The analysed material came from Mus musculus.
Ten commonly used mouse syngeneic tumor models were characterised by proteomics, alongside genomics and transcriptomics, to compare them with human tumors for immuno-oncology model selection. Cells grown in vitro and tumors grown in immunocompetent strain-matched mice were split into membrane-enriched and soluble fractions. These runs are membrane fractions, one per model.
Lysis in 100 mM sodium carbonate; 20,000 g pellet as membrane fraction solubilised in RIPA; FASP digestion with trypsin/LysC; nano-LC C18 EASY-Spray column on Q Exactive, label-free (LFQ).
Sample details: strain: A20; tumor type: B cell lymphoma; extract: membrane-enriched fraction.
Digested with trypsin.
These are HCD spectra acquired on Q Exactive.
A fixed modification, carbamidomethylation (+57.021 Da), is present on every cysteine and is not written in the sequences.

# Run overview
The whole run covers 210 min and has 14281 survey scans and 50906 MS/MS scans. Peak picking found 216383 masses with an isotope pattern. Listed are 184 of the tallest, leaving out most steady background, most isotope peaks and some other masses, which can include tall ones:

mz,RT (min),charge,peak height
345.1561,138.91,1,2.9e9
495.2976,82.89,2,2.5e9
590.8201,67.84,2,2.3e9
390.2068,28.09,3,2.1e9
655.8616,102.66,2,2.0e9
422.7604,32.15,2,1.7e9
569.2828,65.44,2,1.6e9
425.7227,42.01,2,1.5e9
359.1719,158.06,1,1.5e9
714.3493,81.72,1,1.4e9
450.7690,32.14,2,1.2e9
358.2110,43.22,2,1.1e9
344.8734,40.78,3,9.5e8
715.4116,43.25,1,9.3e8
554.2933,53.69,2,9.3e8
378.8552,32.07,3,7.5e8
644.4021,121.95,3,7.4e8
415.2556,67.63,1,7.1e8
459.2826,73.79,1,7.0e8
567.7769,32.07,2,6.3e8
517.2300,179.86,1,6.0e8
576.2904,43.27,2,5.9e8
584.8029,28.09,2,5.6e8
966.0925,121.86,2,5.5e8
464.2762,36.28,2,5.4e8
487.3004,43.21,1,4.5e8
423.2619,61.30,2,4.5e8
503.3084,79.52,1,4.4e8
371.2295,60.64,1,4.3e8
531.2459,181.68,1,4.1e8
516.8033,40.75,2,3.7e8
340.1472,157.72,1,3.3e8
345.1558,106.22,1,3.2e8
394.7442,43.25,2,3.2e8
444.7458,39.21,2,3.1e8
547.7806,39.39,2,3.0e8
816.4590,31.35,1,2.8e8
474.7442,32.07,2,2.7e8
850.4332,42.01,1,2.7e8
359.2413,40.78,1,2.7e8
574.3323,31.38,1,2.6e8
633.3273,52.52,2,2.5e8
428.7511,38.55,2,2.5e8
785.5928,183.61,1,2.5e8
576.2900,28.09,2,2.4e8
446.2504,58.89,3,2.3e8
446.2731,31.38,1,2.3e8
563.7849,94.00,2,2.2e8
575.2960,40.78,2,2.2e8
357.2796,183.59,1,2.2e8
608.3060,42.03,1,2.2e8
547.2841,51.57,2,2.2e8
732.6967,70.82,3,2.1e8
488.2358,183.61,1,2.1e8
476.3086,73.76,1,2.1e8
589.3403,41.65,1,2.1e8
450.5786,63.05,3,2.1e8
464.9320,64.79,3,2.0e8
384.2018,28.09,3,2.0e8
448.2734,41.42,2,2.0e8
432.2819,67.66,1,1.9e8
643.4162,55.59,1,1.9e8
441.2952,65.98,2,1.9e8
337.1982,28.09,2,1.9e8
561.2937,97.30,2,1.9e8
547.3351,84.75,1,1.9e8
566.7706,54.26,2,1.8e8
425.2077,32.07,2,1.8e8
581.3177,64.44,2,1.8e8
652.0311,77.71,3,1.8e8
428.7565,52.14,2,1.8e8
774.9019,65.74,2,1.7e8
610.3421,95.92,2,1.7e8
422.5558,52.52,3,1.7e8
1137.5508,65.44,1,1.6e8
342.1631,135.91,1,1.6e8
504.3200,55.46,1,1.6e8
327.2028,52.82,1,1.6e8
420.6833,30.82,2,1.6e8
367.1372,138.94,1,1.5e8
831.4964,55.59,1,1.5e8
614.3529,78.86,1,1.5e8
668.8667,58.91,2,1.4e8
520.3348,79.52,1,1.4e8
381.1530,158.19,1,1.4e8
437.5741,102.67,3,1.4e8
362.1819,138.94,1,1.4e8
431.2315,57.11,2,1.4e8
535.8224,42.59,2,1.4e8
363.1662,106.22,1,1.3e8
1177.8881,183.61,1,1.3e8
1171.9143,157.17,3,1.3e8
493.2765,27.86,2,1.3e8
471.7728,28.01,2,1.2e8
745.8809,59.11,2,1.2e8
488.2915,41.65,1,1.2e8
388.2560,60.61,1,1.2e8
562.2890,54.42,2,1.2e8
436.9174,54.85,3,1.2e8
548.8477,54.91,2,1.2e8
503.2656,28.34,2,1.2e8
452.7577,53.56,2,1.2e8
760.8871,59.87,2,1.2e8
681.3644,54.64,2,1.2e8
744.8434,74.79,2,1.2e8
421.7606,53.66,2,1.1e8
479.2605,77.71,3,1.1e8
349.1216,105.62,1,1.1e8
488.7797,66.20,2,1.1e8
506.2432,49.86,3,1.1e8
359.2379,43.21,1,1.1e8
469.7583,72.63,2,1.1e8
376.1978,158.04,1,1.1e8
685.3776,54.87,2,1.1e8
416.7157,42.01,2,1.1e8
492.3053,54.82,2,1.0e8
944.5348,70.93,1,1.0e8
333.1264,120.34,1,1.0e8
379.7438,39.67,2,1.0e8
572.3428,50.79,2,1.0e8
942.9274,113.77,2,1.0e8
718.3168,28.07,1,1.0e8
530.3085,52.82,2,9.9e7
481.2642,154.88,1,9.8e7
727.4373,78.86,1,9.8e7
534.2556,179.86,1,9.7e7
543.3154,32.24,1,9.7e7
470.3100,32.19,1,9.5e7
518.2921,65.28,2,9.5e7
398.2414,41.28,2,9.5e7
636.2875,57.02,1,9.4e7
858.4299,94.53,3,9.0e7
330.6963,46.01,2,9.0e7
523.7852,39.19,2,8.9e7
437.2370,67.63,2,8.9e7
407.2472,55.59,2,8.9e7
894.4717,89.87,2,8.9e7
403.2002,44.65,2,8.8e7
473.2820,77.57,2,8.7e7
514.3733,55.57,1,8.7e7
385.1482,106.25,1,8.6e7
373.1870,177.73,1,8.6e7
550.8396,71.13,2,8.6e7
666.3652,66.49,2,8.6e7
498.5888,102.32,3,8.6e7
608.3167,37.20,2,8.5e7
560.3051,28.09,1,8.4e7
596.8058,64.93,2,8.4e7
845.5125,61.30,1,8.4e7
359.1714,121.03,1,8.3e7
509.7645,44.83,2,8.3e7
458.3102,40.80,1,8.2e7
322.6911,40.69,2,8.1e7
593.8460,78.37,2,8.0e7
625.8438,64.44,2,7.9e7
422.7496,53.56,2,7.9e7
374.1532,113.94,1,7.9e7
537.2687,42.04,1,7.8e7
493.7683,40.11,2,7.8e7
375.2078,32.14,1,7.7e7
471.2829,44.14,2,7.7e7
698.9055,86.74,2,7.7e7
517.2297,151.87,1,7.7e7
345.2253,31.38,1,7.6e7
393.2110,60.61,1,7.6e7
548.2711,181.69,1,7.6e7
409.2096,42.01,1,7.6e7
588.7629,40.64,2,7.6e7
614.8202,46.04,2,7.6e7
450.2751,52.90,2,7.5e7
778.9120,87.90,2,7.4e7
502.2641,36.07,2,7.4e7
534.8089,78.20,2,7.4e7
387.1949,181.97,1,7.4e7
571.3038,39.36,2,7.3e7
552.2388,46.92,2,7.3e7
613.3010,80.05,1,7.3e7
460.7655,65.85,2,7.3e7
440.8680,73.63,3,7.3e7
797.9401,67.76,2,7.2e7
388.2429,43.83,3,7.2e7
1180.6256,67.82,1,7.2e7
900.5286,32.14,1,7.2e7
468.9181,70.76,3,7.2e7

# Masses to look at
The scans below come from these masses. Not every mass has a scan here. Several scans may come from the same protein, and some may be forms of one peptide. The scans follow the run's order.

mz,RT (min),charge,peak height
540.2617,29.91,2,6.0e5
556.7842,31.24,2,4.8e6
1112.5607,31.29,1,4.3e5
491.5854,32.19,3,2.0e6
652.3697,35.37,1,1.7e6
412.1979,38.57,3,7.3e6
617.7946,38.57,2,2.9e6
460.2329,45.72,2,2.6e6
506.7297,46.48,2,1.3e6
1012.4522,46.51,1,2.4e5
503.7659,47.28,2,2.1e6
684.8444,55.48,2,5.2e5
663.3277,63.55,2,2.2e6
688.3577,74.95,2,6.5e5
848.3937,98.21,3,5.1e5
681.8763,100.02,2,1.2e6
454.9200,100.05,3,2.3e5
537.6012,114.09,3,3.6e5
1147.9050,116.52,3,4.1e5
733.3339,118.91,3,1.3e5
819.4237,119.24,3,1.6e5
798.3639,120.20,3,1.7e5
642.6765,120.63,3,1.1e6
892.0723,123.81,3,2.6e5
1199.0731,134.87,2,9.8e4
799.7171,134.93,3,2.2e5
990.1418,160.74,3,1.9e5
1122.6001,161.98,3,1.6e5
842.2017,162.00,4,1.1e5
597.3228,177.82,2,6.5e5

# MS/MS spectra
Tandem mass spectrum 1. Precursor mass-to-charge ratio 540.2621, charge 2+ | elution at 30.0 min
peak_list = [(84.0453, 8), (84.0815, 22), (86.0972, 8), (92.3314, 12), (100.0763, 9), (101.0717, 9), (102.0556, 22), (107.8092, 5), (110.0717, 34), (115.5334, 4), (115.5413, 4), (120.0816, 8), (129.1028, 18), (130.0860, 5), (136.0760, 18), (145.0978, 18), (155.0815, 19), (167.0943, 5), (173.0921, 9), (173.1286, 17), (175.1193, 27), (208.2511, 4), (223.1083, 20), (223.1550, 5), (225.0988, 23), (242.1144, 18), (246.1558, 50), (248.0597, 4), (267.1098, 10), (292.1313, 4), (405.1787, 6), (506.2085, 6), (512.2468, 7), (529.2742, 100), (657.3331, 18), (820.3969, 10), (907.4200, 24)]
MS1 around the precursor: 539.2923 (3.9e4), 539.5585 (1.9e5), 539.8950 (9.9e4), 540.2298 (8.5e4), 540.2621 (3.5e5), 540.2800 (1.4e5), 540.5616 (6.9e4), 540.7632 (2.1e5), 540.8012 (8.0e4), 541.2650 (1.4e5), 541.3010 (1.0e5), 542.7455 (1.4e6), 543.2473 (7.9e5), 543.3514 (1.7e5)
ID: ATSYQPQER
Confidence: confident
Ions assigned:
84.0453 → E-H2O immonium
101.0717 → Q immonium
102.0556 → E immonium
136.0760 → Y immonium
145.0978 → a2
155.0815 → b2-H2O
173.0921 → b2
175.1193 → y1
242.1144 → b3-H2O
292.1313 → int(YQ)
405.1787 → b4-H2O
512.2468 → y4-NH3
529.2742 → y4
657.3331 → y5
820.3969 → y6

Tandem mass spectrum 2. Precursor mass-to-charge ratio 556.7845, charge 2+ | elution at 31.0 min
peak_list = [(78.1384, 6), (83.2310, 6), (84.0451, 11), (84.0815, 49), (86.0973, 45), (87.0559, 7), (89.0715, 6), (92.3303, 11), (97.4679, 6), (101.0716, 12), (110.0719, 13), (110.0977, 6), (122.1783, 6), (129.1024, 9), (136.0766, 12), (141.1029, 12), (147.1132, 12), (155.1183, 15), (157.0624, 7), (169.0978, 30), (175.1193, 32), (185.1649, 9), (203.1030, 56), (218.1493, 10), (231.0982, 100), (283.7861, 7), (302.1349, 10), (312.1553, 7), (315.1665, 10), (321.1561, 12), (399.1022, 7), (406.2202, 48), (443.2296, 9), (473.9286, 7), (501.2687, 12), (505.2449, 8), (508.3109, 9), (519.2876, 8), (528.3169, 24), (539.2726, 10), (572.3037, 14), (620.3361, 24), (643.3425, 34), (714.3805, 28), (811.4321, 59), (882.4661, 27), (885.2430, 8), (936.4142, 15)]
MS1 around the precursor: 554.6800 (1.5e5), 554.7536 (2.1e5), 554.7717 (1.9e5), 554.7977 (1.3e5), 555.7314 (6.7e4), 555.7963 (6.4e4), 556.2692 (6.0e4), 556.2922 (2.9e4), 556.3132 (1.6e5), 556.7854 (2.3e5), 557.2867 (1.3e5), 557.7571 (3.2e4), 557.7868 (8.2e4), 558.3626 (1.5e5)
ID: TEAPAAAGPEAK
Confidence: confident
Ions assigned:
84.0451 → E-H2O immonium
84.0815 → K-NH3 immonium
129.1024 → y1-H2O
141.1029 → int(AP-CO)
147.1132 → y1
169.0978 → int(AP)
203.1030 → a2
218.1493 → y2
231.0982 → b2
302.1349 → b3
406.2202 → y9^2
501.2687 → y5
572.3037 → y6
643.3425 → y7
714.3805 → y8
811.4321 → y9
882.4661 → y10

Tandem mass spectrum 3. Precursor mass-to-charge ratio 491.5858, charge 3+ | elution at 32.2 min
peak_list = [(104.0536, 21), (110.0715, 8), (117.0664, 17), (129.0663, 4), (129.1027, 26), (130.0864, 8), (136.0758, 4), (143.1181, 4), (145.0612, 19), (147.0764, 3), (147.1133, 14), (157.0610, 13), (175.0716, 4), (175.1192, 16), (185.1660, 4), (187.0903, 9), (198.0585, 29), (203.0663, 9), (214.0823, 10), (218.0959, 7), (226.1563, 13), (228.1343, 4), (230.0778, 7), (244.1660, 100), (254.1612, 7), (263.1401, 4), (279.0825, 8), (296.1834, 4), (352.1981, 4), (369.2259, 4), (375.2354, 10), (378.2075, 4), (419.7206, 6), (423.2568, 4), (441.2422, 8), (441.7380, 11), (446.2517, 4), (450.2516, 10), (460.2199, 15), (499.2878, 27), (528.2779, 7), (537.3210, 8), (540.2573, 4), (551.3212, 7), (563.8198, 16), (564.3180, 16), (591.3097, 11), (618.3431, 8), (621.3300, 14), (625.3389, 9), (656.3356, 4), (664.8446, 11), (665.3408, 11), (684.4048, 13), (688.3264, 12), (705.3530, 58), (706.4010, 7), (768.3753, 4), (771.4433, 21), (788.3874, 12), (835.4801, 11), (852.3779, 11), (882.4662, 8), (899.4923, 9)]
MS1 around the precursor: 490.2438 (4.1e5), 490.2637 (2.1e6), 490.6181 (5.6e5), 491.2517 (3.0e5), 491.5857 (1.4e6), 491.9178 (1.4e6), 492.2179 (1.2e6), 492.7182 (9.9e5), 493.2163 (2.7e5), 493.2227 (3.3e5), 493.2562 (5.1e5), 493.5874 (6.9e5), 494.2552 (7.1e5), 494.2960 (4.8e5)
ID: GSSDGGLQSGKPSAPK
Confidence: confident
Ions assigned:
117.0664 → a2
129.1027 → y1-H2O
130.0864 → y1-NH3
145.0612 → b2
147.0764 → int(SS-CO)
147.1133 → y1
157.0610 → int(SS-H2O)
175.0716 → int(SS)
203.0663 → int(SD)
214.0823 → b3-H2O
226.1563 → y2-H2O
228.1343 → int(GGL)
230.0778 → int(DGG)
244.1660 → y2
441.2422 → y9-H2O^2
441.7380 → y9-NH3^2
450.2516 → y9^2
499.2878 → y5
563.8198 → y12^2
564.3180 → y12^2 13C
621.3300 → y13^2
656.3356 → y14-NH3^2
664.8446 → y14^2
665.3408 → y14^2 13C
684.4048 → y7
771.4433 → y8
882.4662 → y9-NH3
899.4923 → y9

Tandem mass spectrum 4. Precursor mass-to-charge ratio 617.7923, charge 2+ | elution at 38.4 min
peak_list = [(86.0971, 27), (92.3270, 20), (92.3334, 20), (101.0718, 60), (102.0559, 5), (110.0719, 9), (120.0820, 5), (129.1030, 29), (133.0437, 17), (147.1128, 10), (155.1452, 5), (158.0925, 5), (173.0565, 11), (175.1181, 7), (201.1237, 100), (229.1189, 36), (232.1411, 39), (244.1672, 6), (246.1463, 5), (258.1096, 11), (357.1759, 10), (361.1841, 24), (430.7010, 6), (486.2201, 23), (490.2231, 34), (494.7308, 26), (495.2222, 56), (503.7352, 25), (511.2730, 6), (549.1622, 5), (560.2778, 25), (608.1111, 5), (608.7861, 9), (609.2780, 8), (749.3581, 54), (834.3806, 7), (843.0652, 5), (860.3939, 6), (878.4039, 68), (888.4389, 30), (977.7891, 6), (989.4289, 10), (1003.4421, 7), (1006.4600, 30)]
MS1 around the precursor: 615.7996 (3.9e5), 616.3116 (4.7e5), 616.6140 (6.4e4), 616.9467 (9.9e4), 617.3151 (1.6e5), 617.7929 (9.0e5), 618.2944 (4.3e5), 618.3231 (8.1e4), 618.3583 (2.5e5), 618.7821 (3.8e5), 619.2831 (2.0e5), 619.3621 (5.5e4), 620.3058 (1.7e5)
ID: DLQEMKEEGR
Confidence: confident
Ions assigned:
86.0971 → L/I immonium
101.0718 → Q immonium
102.0559 → E immonium
158.0925 → y1-NH3
175.1181 → y1
201.1237 → a2
229.1189 → b2
232.1411 → y2
258.1096 → int(QE)
357.1759 → b3
361.1841 → y3
430.7010 → y7-H2O^2
486.2201 → b4
490.2231 → y4
494.7308 → y8-H2O^2
495.2222 → y8-NH3^2
503.7352 → y8^2
560.2778 → y9^2
608.7861 → prec-H2O^2
609.2780 → prec-NH3^2
749.3581 → y6
860.3939 → y7-H2O
878.4039 → y7
989.4289 → y8-NH3
1003.4421 → b8
1006.4600 → y8

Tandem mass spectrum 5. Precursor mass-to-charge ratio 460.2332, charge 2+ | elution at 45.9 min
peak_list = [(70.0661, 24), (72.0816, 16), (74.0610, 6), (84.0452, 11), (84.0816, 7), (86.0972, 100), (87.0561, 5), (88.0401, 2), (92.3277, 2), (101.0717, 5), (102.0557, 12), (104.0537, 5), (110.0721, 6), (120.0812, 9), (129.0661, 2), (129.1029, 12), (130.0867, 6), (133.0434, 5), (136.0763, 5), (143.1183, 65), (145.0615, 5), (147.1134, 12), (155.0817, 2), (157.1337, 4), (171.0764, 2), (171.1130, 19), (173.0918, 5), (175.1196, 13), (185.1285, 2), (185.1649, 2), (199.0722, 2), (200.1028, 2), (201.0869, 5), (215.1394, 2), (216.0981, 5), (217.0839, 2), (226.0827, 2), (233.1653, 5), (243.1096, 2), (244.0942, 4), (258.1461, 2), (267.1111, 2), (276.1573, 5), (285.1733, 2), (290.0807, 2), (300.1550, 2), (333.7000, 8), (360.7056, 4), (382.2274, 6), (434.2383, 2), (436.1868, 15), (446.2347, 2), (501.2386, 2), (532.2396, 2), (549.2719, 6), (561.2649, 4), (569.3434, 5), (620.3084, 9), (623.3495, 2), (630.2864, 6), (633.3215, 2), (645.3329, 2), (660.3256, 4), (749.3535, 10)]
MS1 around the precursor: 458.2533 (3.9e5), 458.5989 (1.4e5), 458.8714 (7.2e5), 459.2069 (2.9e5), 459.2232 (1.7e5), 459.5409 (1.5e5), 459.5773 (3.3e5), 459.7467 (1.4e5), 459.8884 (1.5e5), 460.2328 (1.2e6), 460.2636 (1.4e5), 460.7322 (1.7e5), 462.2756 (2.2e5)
ID: GLEAICEK
Confidence: confident
Ions assigned:
84.0452 → E-H2O immonium
84.0816 → K-NH3 immonium
86.0972 → L/I immonium
102.0557 → E immonium
129.1029 → y1-H2O
130.0867 → y1-NH3
133.0434 → C(cam) immonium
143.1183 → a2
147.1134 → y1
157.1337 → int(AI-CO)
171.1130 → b2
173.0918 → int(EA-CO)
185.1285 → int(AI)
201.0869 → int(EA)
258.1461 → y2-H2O
276.1573 → y2
290.0807 → int(CE)
300.1550 → b3
436.1868 → y3
532.2396 → y4-NH3
549.2719 → y4
620.3084 → y5
749.3535 → y6

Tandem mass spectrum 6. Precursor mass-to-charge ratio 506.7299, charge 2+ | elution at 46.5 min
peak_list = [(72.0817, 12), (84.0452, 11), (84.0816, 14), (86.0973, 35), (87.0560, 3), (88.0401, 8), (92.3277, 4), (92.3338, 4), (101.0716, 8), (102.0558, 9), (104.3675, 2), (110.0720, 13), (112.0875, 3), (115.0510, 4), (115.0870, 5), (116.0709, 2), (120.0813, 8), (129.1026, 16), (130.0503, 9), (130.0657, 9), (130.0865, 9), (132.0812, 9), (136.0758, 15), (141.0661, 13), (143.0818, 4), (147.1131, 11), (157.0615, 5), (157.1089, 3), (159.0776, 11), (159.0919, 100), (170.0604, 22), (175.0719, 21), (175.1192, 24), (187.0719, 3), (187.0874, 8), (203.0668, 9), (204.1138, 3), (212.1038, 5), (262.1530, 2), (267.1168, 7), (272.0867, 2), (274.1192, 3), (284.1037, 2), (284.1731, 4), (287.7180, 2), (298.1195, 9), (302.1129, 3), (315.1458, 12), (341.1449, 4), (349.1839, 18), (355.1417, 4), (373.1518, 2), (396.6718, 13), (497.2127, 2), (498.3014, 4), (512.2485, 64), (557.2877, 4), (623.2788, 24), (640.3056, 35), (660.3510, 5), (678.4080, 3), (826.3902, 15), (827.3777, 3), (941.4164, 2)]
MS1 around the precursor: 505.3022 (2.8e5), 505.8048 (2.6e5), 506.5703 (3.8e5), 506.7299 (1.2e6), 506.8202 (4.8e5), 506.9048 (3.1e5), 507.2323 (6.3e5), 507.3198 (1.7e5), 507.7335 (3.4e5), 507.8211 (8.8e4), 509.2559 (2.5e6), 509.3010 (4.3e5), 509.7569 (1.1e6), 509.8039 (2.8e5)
ID: ADWQYSSR
Confidence: confident
Ions assigned:
84.0452 → Q-NH3 immonium
88.0401 → D immonium
101.0716 → Q immonium
112.0875 → R-NH3 immonium
136.0758 → Y immonium
157.0615 → int(SS-H2O)
157.1089 → y1-H2O
159.0776 → a2
159.0919 → W immonium
175.0719 → int(SS)
175.1192 → y1
187.0719 → b2
262.1530 → y2
274.1192 → int(DW-CO)
302.1129 → int(DW)
315.1458 → int(WQ)
349.1839 → y3
355.1417 → b3-H2O
373.1518 → b3
512.2485 → y4
623.2788 → y5-NH3
640.3056 → y5
826.3902 → y6
941.4164 → y7

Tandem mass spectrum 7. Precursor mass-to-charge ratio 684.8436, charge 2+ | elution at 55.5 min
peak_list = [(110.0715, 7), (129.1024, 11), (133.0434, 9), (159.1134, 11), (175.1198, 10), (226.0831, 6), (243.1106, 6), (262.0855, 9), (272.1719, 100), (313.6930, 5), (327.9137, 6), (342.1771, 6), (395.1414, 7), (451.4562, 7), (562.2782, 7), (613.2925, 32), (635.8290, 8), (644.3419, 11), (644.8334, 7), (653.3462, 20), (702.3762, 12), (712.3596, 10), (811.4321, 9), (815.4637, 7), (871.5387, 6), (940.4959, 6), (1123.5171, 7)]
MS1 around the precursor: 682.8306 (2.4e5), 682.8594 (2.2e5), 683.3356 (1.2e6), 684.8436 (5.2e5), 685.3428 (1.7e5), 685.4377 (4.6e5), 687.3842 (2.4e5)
ID: SVENQVVPEDPR
Confidence: fairly confident
Ions assigned:
159.1134 → a2
175.1198 → y1
243.1106 → int(NQ)
272.1719 → y2
342.1771 → int(NQV)
613.2925 → y5
712.3596 → y6
811.4321 → y7

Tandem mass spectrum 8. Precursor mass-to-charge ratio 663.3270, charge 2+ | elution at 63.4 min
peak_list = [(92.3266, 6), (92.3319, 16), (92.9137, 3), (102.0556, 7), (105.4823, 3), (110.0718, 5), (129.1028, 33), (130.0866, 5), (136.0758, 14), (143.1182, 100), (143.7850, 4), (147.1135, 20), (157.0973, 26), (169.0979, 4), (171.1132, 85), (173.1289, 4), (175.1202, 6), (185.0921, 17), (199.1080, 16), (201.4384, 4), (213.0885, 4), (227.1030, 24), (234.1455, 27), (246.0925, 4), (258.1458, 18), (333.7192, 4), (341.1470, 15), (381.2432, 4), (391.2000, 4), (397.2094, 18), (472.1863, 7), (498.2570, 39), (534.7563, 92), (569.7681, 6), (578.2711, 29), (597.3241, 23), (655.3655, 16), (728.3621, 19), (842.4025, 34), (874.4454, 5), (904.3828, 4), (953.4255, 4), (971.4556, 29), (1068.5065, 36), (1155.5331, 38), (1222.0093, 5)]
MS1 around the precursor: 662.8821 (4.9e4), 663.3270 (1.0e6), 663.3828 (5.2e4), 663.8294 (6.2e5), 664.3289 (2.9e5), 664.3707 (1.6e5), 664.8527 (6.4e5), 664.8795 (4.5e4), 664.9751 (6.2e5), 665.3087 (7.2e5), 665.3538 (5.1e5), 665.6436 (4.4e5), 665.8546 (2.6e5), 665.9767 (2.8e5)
ID: AVSPENMVTYSK
Confidence: confident
Ions assigned:
102.0556 → E immonium
129.1028 → y1-H2O
130.0866 → y1-NH3
136.0758 → Y immonium
143.1182 → a2
147.1135 → y1
157.0973 → int(SP-CO)
171.1132 → b2
185.0921 → int(SP)
199.1080 → int(PE-CO)
227.1030 → int(PE)
234.1455 → y2
246.0925 → int(NM)
258.1458 → b3
341.1470 → int(PEN)
397.2094 → y3
472.1863 → int(PENM)
498.2570 → y4
534.7563 → y9^2
578.2711 → y10^2
597.3241 → y5
728.3621 → y6
842.4025 → y7
971.4556 → y8
1068.5065 → y9
1155.5331 → y10

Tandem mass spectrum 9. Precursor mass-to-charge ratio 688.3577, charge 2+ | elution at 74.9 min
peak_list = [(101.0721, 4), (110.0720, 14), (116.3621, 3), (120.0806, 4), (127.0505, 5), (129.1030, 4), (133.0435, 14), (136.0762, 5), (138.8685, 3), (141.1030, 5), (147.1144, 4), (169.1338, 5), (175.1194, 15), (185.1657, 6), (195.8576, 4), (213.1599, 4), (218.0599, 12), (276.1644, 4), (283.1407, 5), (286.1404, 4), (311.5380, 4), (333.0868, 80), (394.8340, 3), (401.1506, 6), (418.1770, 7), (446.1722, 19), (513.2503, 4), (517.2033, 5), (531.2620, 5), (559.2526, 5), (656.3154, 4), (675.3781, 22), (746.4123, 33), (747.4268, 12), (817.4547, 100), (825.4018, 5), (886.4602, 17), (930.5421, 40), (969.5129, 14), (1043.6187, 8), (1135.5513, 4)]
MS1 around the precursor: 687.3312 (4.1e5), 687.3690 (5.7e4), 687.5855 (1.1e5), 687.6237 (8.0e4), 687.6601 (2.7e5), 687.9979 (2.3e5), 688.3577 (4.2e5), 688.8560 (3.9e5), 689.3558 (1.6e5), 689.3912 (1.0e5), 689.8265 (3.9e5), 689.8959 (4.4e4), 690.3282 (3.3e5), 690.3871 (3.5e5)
ID: CGDLLAASQVVSR
Confidence: confident
Ions assigned:
101.0721 → Q immonium
133.0435 → a1
175.1194 → y1
218.0599 → b2
286.1404 → int(GDL)
333.0868 → b3
418.1770 → a4
446.1722 → b4
531.2620 → a5
559.2526 → b5
675.3781 → y6
746.4123 → y7
817.4547 → y8
930.5421 → y9
1043.6187 → y10

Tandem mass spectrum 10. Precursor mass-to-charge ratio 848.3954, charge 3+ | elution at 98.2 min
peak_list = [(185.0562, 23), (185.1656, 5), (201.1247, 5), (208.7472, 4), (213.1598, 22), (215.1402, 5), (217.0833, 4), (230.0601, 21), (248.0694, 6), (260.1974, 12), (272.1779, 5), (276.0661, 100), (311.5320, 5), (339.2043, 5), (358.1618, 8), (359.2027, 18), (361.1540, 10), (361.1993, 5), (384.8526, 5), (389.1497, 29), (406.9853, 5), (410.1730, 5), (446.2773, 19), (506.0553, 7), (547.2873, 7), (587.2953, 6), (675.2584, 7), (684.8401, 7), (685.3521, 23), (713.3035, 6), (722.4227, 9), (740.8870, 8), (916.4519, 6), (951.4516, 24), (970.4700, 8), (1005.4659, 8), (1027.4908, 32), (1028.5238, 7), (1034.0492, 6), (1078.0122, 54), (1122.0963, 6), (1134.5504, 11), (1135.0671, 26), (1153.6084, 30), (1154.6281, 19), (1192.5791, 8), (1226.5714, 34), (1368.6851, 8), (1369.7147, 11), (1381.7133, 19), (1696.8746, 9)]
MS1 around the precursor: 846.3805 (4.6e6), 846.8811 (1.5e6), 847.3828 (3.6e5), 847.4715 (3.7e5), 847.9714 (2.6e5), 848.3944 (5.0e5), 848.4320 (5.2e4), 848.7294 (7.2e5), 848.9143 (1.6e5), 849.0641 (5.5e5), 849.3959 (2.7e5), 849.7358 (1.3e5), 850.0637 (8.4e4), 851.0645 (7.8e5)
ID: CDITDNQSEVADKTEDYLWLK
Confidence: fairly confident
Ions assigned:
215.1402 → int(IT)
217.0833 → int(TD)
248.0694 → a2
260.1974 → y2
276.0661 → b2
361.1540 → a3
389.1497 → b3
446.2773 → y3
722.4227 → y5
740.8870 → y12^2
1027.4908 → y17^2
1078.0122 → y18^2
1134.5504 → y19^2
1381.7133 → y11
1696.8746 → y14

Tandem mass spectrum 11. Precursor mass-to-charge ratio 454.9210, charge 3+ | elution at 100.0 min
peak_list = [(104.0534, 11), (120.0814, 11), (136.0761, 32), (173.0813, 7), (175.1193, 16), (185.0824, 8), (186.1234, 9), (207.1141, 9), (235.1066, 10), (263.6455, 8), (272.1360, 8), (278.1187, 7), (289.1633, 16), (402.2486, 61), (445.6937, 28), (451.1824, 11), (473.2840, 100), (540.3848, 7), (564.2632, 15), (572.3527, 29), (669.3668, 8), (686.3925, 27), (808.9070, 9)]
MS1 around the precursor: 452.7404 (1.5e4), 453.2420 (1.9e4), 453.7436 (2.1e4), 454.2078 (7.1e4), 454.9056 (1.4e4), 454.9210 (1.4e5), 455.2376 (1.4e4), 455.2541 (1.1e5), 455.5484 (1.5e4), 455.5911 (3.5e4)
ID: YATDLLNVALNR
Confidence: confident
Ions assigned:
136.0761 → Y immonium
175.1193 → y1
207.1141 → a2
235.1066 → b2
272.1360 → y2-NH3
289.1633 → y2
402.2486 → y3
451.1824 → b4
473.2840 → y4
564.2632 → b5
572.3527 → y5
669.3668 → y6-NH3
686.3925 → y6

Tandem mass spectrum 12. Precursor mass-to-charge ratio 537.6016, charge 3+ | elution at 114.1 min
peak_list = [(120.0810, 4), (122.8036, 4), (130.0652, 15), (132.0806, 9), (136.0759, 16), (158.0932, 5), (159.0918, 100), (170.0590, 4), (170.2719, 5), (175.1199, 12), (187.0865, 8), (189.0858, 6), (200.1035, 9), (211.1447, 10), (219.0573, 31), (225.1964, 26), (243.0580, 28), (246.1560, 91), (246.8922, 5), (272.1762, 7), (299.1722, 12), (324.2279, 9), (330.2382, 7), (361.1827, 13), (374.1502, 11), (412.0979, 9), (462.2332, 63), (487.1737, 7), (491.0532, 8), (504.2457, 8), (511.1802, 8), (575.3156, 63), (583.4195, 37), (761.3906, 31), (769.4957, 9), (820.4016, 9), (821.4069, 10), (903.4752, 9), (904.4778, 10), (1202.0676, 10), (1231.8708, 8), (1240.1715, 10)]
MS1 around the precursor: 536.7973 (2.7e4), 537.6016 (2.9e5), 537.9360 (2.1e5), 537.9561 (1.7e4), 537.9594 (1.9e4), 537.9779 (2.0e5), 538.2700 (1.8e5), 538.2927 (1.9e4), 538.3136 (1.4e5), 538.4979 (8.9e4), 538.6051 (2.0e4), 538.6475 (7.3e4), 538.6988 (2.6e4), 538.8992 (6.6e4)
ID: ETYNSLAAWLTDAR
Confidence: confident
Ions assigned:
136.0759 → Y immonium
158.0932 → y1-NH3
159.0918 → W immonium
175.1199 → y1
246.1560 → y2
361.1827 → y3
462.2332 → y4
575.3156 → y5
761.3906 → y6
903.4752 → y8
904.4778 → y8 13C

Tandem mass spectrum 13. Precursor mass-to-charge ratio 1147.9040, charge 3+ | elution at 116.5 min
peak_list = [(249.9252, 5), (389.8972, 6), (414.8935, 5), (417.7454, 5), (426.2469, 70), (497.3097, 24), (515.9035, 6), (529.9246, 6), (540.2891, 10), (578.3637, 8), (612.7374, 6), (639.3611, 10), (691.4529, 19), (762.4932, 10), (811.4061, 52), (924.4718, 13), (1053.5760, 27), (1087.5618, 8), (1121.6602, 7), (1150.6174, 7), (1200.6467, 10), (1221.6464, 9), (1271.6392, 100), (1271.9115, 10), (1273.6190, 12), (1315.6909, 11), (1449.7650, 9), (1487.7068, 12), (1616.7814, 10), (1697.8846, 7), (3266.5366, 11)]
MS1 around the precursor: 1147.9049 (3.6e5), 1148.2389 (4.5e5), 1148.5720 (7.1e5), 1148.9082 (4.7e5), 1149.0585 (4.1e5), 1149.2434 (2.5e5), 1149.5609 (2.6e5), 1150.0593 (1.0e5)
ID: ILHTLLASGEDALDFTQESEPSYIGDVNPPGR
Confidence: confident
Ions assigned:
426.2469 → y4
540.2891 → y5
578.3637 → b5
639.3611 → y6
691.4529 → b6
762.4932 → b7
811.4061 → y8
1087.5618 → y10
1150.6174 → b11
1221.6464 → b12
1271.6392 → y12
1449.7650 → b14
1487.7068 → y14
1616.7814 → y15
1697.8846 → b16

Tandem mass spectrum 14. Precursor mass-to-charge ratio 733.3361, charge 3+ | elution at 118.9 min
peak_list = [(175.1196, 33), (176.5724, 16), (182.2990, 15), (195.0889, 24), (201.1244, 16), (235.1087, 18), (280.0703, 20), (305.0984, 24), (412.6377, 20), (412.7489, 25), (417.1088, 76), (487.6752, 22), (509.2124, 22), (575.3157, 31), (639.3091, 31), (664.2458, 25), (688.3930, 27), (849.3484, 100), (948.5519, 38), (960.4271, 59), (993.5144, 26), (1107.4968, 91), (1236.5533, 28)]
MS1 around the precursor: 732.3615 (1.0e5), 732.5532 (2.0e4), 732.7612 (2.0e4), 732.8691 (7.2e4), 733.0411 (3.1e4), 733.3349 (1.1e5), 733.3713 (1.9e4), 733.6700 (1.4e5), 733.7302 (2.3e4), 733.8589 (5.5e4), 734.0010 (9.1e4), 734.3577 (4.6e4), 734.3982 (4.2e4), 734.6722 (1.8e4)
ID: GHAADGPENLEFSSFMFWR
Confidence: fairly confident
Ions assigned:
175.1196 → y1
195.0889 → b2
235.1087 → int(FS)
509.2124 → b6
639.3091 → y4
849.3484 → b9
1107.4968 → y8
1236.5533 → y9

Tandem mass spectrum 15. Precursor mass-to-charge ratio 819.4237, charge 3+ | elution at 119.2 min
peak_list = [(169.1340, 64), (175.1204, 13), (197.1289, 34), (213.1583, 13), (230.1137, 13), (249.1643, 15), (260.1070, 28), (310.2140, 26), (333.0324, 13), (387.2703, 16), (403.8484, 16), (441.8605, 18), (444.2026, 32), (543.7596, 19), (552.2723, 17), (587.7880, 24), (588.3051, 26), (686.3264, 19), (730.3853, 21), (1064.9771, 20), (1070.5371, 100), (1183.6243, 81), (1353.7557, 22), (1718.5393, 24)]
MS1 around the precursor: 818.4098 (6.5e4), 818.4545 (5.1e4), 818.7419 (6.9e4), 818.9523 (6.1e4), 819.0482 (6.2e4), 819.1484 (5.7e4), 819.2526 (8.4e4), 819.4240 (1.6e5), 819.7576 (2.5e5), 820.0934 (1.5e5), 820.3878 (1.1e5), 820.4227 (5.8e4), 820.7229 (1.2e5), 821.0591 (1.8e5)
ID: PVLTFGDSGTQAVLGDLVELHCK
Confidence: fairly confident
Ions assigned:
169.1340 → a2
197.1289 → b2
230.1137 → int(TQ)
310.2140 → b3
444.2026 → y3
686.3264 → y5
730.3853 → b7
1070.5371 → y9
1183.6243 → y10

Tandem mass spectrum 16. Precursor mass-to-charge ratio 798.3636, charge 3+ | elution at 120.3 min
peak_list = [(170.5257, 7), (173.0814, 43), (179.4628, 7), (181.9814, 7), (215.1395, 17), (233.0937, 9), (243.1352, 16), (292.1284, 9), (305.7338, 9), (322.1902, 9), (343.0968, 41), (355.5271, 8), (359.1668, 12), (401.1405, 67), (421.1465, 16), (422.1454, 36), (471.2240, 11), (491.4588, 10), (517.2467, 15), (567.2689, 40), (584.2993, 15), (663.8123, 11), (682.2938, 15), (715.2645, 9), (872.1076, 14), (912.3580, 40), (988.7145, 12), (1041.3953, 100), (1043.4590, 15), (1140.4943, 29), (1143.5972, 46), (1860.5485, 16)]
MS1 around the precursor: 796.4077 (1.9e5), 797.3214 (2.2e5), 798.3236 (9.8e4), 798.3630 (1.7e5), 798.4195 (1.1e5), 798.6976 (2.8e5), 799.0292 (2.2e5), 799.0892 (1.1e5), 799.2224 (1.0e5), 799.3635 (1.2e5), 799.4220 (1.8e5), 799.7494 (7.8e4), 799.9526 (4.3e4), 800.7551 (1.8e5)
ID: ELYTLLNENYVEDDDNMFR
Confidence: fairly confident
Ions assigned:
215.1395 → a2
243.1352 → b2
322.1902 → y2
471.2240 → int(LNEN)
567.2689 → y4
682.2938 → y5
912.3580 → y7
1041.3953 → y8

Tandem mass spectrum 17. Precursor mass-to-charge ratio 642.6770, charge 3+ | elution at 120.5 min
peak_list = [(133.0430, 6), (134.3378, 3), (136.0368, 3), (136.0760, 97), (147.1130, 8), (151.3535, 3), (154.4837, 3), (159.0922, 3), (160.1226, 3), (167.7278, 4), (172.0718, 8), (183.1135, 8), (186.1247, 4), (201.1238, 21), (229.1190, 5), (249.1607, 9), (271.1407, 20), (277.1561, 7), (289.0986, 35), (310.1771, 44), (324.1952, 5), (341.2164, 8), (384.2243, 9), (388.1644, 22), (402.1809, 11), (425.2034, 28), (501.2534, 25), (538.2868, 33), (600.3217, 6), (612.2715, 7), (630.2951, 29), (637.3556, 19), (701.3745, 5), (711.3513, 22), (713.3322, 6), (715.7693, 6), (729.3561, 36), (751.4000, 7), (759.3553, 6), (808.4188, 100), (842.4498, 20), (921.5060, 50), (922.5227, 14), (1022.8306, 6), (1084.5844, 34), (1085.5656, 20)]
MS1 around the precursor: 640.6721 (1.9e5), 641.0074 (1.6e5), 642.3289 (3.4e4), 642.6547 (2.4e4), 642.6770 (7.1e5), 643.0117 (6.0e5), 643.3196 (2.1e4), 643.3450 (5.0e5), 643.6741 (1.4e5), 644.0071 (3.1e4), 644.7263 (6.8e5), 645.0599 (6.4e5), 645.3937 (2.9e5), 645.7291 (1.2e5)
ID: EVICQVLYLGNVIDYK
Confidence: confident
Ions assigned:
133.0430 → C(cam) immonium
136.0760 → Y immonium
147.1130 → y1
172.0718 → int(GN)
201.1238 → a2
229.1190 → b2
249.1607 → int(LY-CO)
271.1407 → int(GNV)
277.1561 → int(LY)
289.0986 → int(CQ)
310.1771 → y2
324.1952 → b3-H2O
341.2164 → int(QVL)
384.2243 → int(LGNV)
388.1644 → int(CQV)
402.1809 → int(ICQ)
425.2034 → y3
501.2534 → int(VICQ)
538.2868 → y4
630.2951 → b5
637.3556 → y5
711.3513 → b6-H2O
729.3561 → b6
751.4000 → y6
808.4188 → y7
842.4498 → b7
921.5060 → y8

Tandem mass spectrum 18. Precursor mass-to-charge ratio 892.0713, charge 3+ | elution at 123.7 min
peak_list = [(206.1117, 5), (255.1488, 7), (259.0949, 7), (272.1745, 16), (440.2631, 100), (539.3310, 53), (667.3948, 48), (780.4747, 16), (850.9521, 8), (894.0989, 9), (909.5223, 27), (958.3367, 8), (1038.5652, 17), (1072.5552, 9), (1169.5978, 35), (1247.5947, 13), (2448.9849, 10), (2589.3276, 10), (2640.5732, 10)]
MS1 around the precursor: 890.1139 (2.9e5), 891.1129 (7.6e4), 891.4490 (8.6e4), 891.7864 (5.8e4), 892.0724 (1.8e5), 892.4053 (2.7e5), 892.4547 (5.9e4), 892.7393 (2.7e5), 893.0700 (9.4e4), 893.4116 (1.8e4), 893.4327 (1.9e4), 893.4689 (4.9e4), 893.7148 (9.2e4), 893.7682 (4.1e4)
ID: EEETDENETEWLMEEIQVPAPR
Confidence: fairly confident
Ions assigned:
255.1488 → y2-NH3
259.0949 → b2
272.1745 → y2
440.2631 → y4
539.3310 → y5
667.3948 → y6
780.4747 → y7
909.5223 → y8
958.3367 → b8-H2O
1038.5652 → y9
1169.5978 → y10

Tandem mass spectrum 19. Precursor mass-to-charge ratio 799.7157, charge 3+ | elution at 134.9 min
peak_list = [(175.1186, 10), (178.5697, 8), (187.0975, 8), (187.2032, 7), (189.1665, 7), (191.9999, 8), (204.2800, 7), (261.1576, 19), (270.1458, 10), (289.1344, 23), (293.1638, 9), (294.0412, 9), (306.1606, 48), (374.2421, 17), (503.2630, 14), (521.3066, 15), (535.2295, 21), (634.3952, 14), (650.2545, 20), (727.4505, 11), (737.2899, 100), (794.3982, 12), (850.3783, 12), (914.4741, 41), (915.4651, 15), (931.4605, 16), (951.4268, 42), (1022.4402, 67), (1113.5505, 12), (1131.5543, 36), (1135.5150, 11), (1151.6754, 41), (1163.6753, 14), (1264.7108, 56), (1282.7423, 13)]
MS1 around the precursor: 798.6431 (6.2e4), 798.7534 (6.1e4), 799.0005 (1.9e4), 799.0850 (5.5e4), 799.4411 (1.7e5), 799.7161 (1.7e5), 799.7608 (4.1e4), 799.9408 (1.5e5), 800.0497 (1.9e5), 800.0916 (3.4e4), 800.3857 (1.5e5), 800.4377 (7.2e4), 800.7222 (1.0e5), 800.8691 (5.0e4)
ID: LSSVGGETSLAEMIATLSDACER
Confidence: fairly confident
Ions assigned:
175.1186 → y1
270.1458 → b3-H2O
535.2295 → y4
650.2545 → y5
737.2899 → y6
850.3783 → y7
931.4605 → b10
951.4268 → y8
1022.4402 → y9
1113.5505 → b12-H2O
1131.5543 → b12

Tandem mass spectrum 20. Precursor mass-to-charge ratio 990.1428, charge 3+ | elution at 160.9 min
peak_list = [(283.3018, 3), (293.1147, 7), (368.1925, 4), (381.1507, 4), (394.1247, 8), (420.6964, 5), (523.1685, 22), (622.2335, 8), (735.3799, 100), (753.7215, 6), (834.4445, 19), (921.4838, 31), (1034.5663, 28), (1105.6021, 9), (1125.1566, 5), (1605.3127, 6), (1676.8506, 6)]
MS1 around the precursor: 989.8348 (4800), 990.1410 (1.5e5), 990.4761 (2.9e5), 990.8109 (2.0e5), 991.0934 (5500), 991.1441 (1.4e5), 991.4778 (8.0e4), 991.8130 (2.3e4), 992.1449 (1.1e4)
ID: DDYEVSCPELDQLVEAALSVPGVYGSR
Confidence: fairly confident
Ions assigned:
293.1147 → int(YE)
368.1925 → y7^2
394.1247 → b3
523.1685 → b4
622.2335 → b5
735.3799 → y7
834.4445 → y8
921.4838 → y9
1034.5663 → y10
1105.6021 → y11

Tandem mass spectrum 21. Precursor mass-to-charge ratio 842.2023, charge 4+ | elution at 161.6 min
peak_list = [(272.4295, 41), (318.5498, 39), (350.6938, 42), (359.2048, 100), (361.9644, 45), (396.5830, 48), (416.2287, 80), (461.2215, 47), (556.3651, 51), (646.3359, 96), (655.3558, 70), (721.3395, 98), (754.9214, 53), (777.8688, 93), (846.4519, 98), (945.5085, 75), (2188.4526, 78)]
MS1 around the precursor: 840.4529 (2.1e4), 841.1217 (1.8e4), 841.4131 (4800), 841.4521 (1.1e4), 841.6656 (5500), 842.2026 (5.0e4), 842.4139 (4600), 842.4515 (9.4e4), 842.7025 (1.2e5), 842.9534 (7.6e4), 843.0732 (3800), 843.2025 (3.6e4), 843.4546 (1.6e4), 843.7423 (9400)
ID: VNLIGEHTDYNQGLVLPMALELVTVMVGSPR
Confidence: tentative
Ions assigned:
359.2048 → y3
416.2287 → y4
646.3359 → y6
721.3395 → b13^2
846.4519 → y8

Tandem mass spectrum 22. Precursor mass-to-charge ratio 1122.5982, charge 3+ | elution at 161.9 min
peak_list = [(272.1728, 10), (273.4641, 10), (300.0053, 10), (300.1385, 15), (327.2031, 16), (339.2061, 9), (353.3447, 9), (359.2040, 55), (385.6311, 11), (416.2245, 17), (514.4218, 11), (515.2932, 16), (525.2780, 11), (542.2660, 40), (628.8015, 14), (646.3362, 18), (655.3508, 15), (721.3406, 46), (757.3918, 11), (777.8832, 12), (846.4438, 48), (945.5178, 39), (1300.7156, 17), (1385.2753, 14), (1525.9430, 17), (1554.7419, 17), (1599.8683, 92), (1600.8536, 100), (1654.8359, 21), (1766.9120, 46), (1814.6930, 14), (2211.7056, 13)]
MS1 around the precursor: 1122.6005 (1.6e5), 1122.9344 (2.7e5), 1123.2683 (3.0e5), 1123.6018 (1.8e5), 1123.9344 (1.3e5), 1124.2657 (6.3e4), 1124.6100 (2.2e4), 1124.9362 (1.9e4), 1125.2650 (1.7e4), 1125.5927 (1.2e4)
ID: VNLIGEHTDYNQGLVLPMALELVTVMVGSPR
Confidence: fairly confident
Ions assigned:
272.1728 → y2
300.1385 → int(PMA)
327.2031 → b3
359.2040 → y3
416.2245 → y4
515.2932 → y5
542.2660 → int(PMALE)
628.8015 → b11^2
646.3362 → y6
655.3508 → int(PMALEL)
721.3406 → b13^2
777.8832 → b14^2
846.4438 → y8
945.5178 → y9
1300.7156 → y12
1554.7419 → b14
1599.8683 → y15
1766.9120 → b16

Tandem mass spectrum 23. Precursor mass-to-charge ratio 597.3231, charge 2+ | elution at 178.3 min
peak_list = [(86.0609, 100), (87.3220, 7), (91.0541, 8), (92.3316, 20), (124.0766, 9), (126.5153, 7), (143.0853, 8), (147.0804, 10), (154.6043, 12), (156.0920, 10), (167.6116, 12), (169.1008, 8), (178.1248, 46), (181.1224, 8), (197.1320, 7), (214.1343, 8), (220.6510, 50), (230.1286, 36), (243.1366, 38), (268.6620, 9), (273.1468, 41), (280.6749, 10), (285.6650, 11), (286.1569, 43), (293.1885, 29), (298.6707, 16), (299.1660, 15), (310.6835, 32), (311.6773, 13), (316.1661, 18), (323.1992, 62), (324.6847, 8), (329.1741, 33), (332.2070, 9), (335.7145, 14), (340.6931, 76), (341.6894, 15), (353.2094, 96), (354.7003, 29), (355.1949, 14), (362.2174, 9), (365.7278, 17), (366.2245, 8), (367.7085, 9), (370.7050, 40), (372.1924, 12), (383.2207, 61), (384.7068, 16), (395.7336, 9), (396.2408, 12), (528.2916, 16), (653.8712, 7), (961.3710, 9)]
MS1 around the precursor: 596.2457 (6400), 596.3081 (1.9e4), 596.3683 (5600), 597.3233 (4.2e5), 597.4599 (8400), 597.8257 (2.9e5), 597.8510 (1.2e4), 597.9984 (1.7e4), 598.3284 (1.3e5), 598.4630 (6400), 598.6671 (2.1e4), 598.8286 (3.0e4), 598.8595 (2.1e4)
ID: none found

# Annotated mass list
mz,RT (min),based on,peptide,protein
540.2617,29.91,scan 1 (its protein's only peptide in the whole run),ATSYQPQER,Tmem179b (rests on one peptide)
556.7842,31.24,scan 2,TEAPAAAGPEAK,Basp1
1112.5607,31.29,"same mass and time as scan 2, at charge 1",TEAPAAAGPEAK,Basp1
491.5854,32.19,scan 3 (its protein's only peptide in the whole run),GSSDGGLQSGKPSAPK,Pelp1 (rests on one peptide)
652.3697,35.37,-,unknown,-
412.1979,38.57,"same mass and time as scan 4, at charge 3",DLQEMKEEGR,Slc2a1
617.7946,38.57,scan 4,DLQEMKEEGR,Slc2a1
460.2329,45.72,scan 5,GLEAICEK,Dhcr24
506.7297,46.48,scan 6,ADWQYSSR,Abhd17b
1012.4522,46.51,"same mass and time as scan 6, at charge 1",ADWQYSSR,Abhd17b
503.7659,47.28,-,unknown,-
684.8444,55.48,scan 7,SVENQVVPEDPR,Kidins220
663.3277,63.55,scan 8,AVSPENMVTYSK,Cd200
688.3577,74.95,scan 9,CGDLLAASQVVSR,Nup93
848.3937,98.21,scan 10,CDITDNQSEVADKTEDYLWLK,Nup93
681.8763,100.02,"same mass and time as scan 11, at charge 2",YATDLLNVALNR,Hsd17b7
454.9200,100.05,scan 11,YATDLLNVALNR,Hsd17b7
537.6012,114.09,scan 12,ETYNSLAAWLTDAR,Rab4b
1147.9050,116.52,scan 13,ILHTLLASGEDALDFTQESEPSYIGDVNPPGR,Nup93
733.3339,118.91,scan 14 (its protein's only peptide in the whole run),GHAADGPENLEFSSFMFWR,Nob1 (rests on one peptide)
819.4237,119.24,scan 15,PVLTFGDSGTQAVLGDLVELHCK,Fcrl1
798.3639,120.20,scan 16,ELYTLLNENYVEDDDNMFR,Nmt1 (or a close relative)
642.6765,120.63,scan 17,EVICQVLYLGNVIDYK,Cd200
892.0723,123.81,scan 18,EEETDENETEWLMEEIQVPAPR,Igf2r
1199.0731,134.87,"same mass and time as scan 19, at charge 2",LSSVGGETSLAEMIATLSDACER,Kidins220
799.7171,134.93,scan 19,LSSVGGETSLAEMIATLSDACER,Kidins220
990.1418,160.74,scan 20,DDYEVSCPELDQLVEAALSVPGVYGSR,Galk1
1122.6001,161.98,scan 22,VNLIGEHTDYNQGLVLPMALELVTVMVGSPR,Galk1
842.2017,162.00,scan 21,VNLIGEHTDYNQGLVLPMALELVTVMVGSPR (uncertain),"Galk1, if the peptide is right"
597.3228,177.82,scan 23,unknown,-

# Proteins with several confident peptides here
- Scans 7 and 19: 2 peptides of Kinase D-interacting substrate of 220 kDa (Kidins220, E9Q9B7). These scans cover residues 605-627 and 1301-1312 of its 1793 residues.
- Scans 8 and 17: 2 peptides of OX-2 membrane glycoprotein (Cd200, O54901). These scans cover residues 69-80 and 211-226 of its 278 residues.
- Scans 9, 10 and 13: 3 peptides of Nuclear pore complex protein Nup93 (Nup93, Q8BJ71). These scans cover residues 144-175, 328-340 and 397-417 of its 819 residues.
- Scans 20 and 22: 2 peptides of Galactokinase (Galk1, Q9R0N0). These scans cover residues 38-68 and 316-342 of its 392 residues. Scan 21 may belong here too.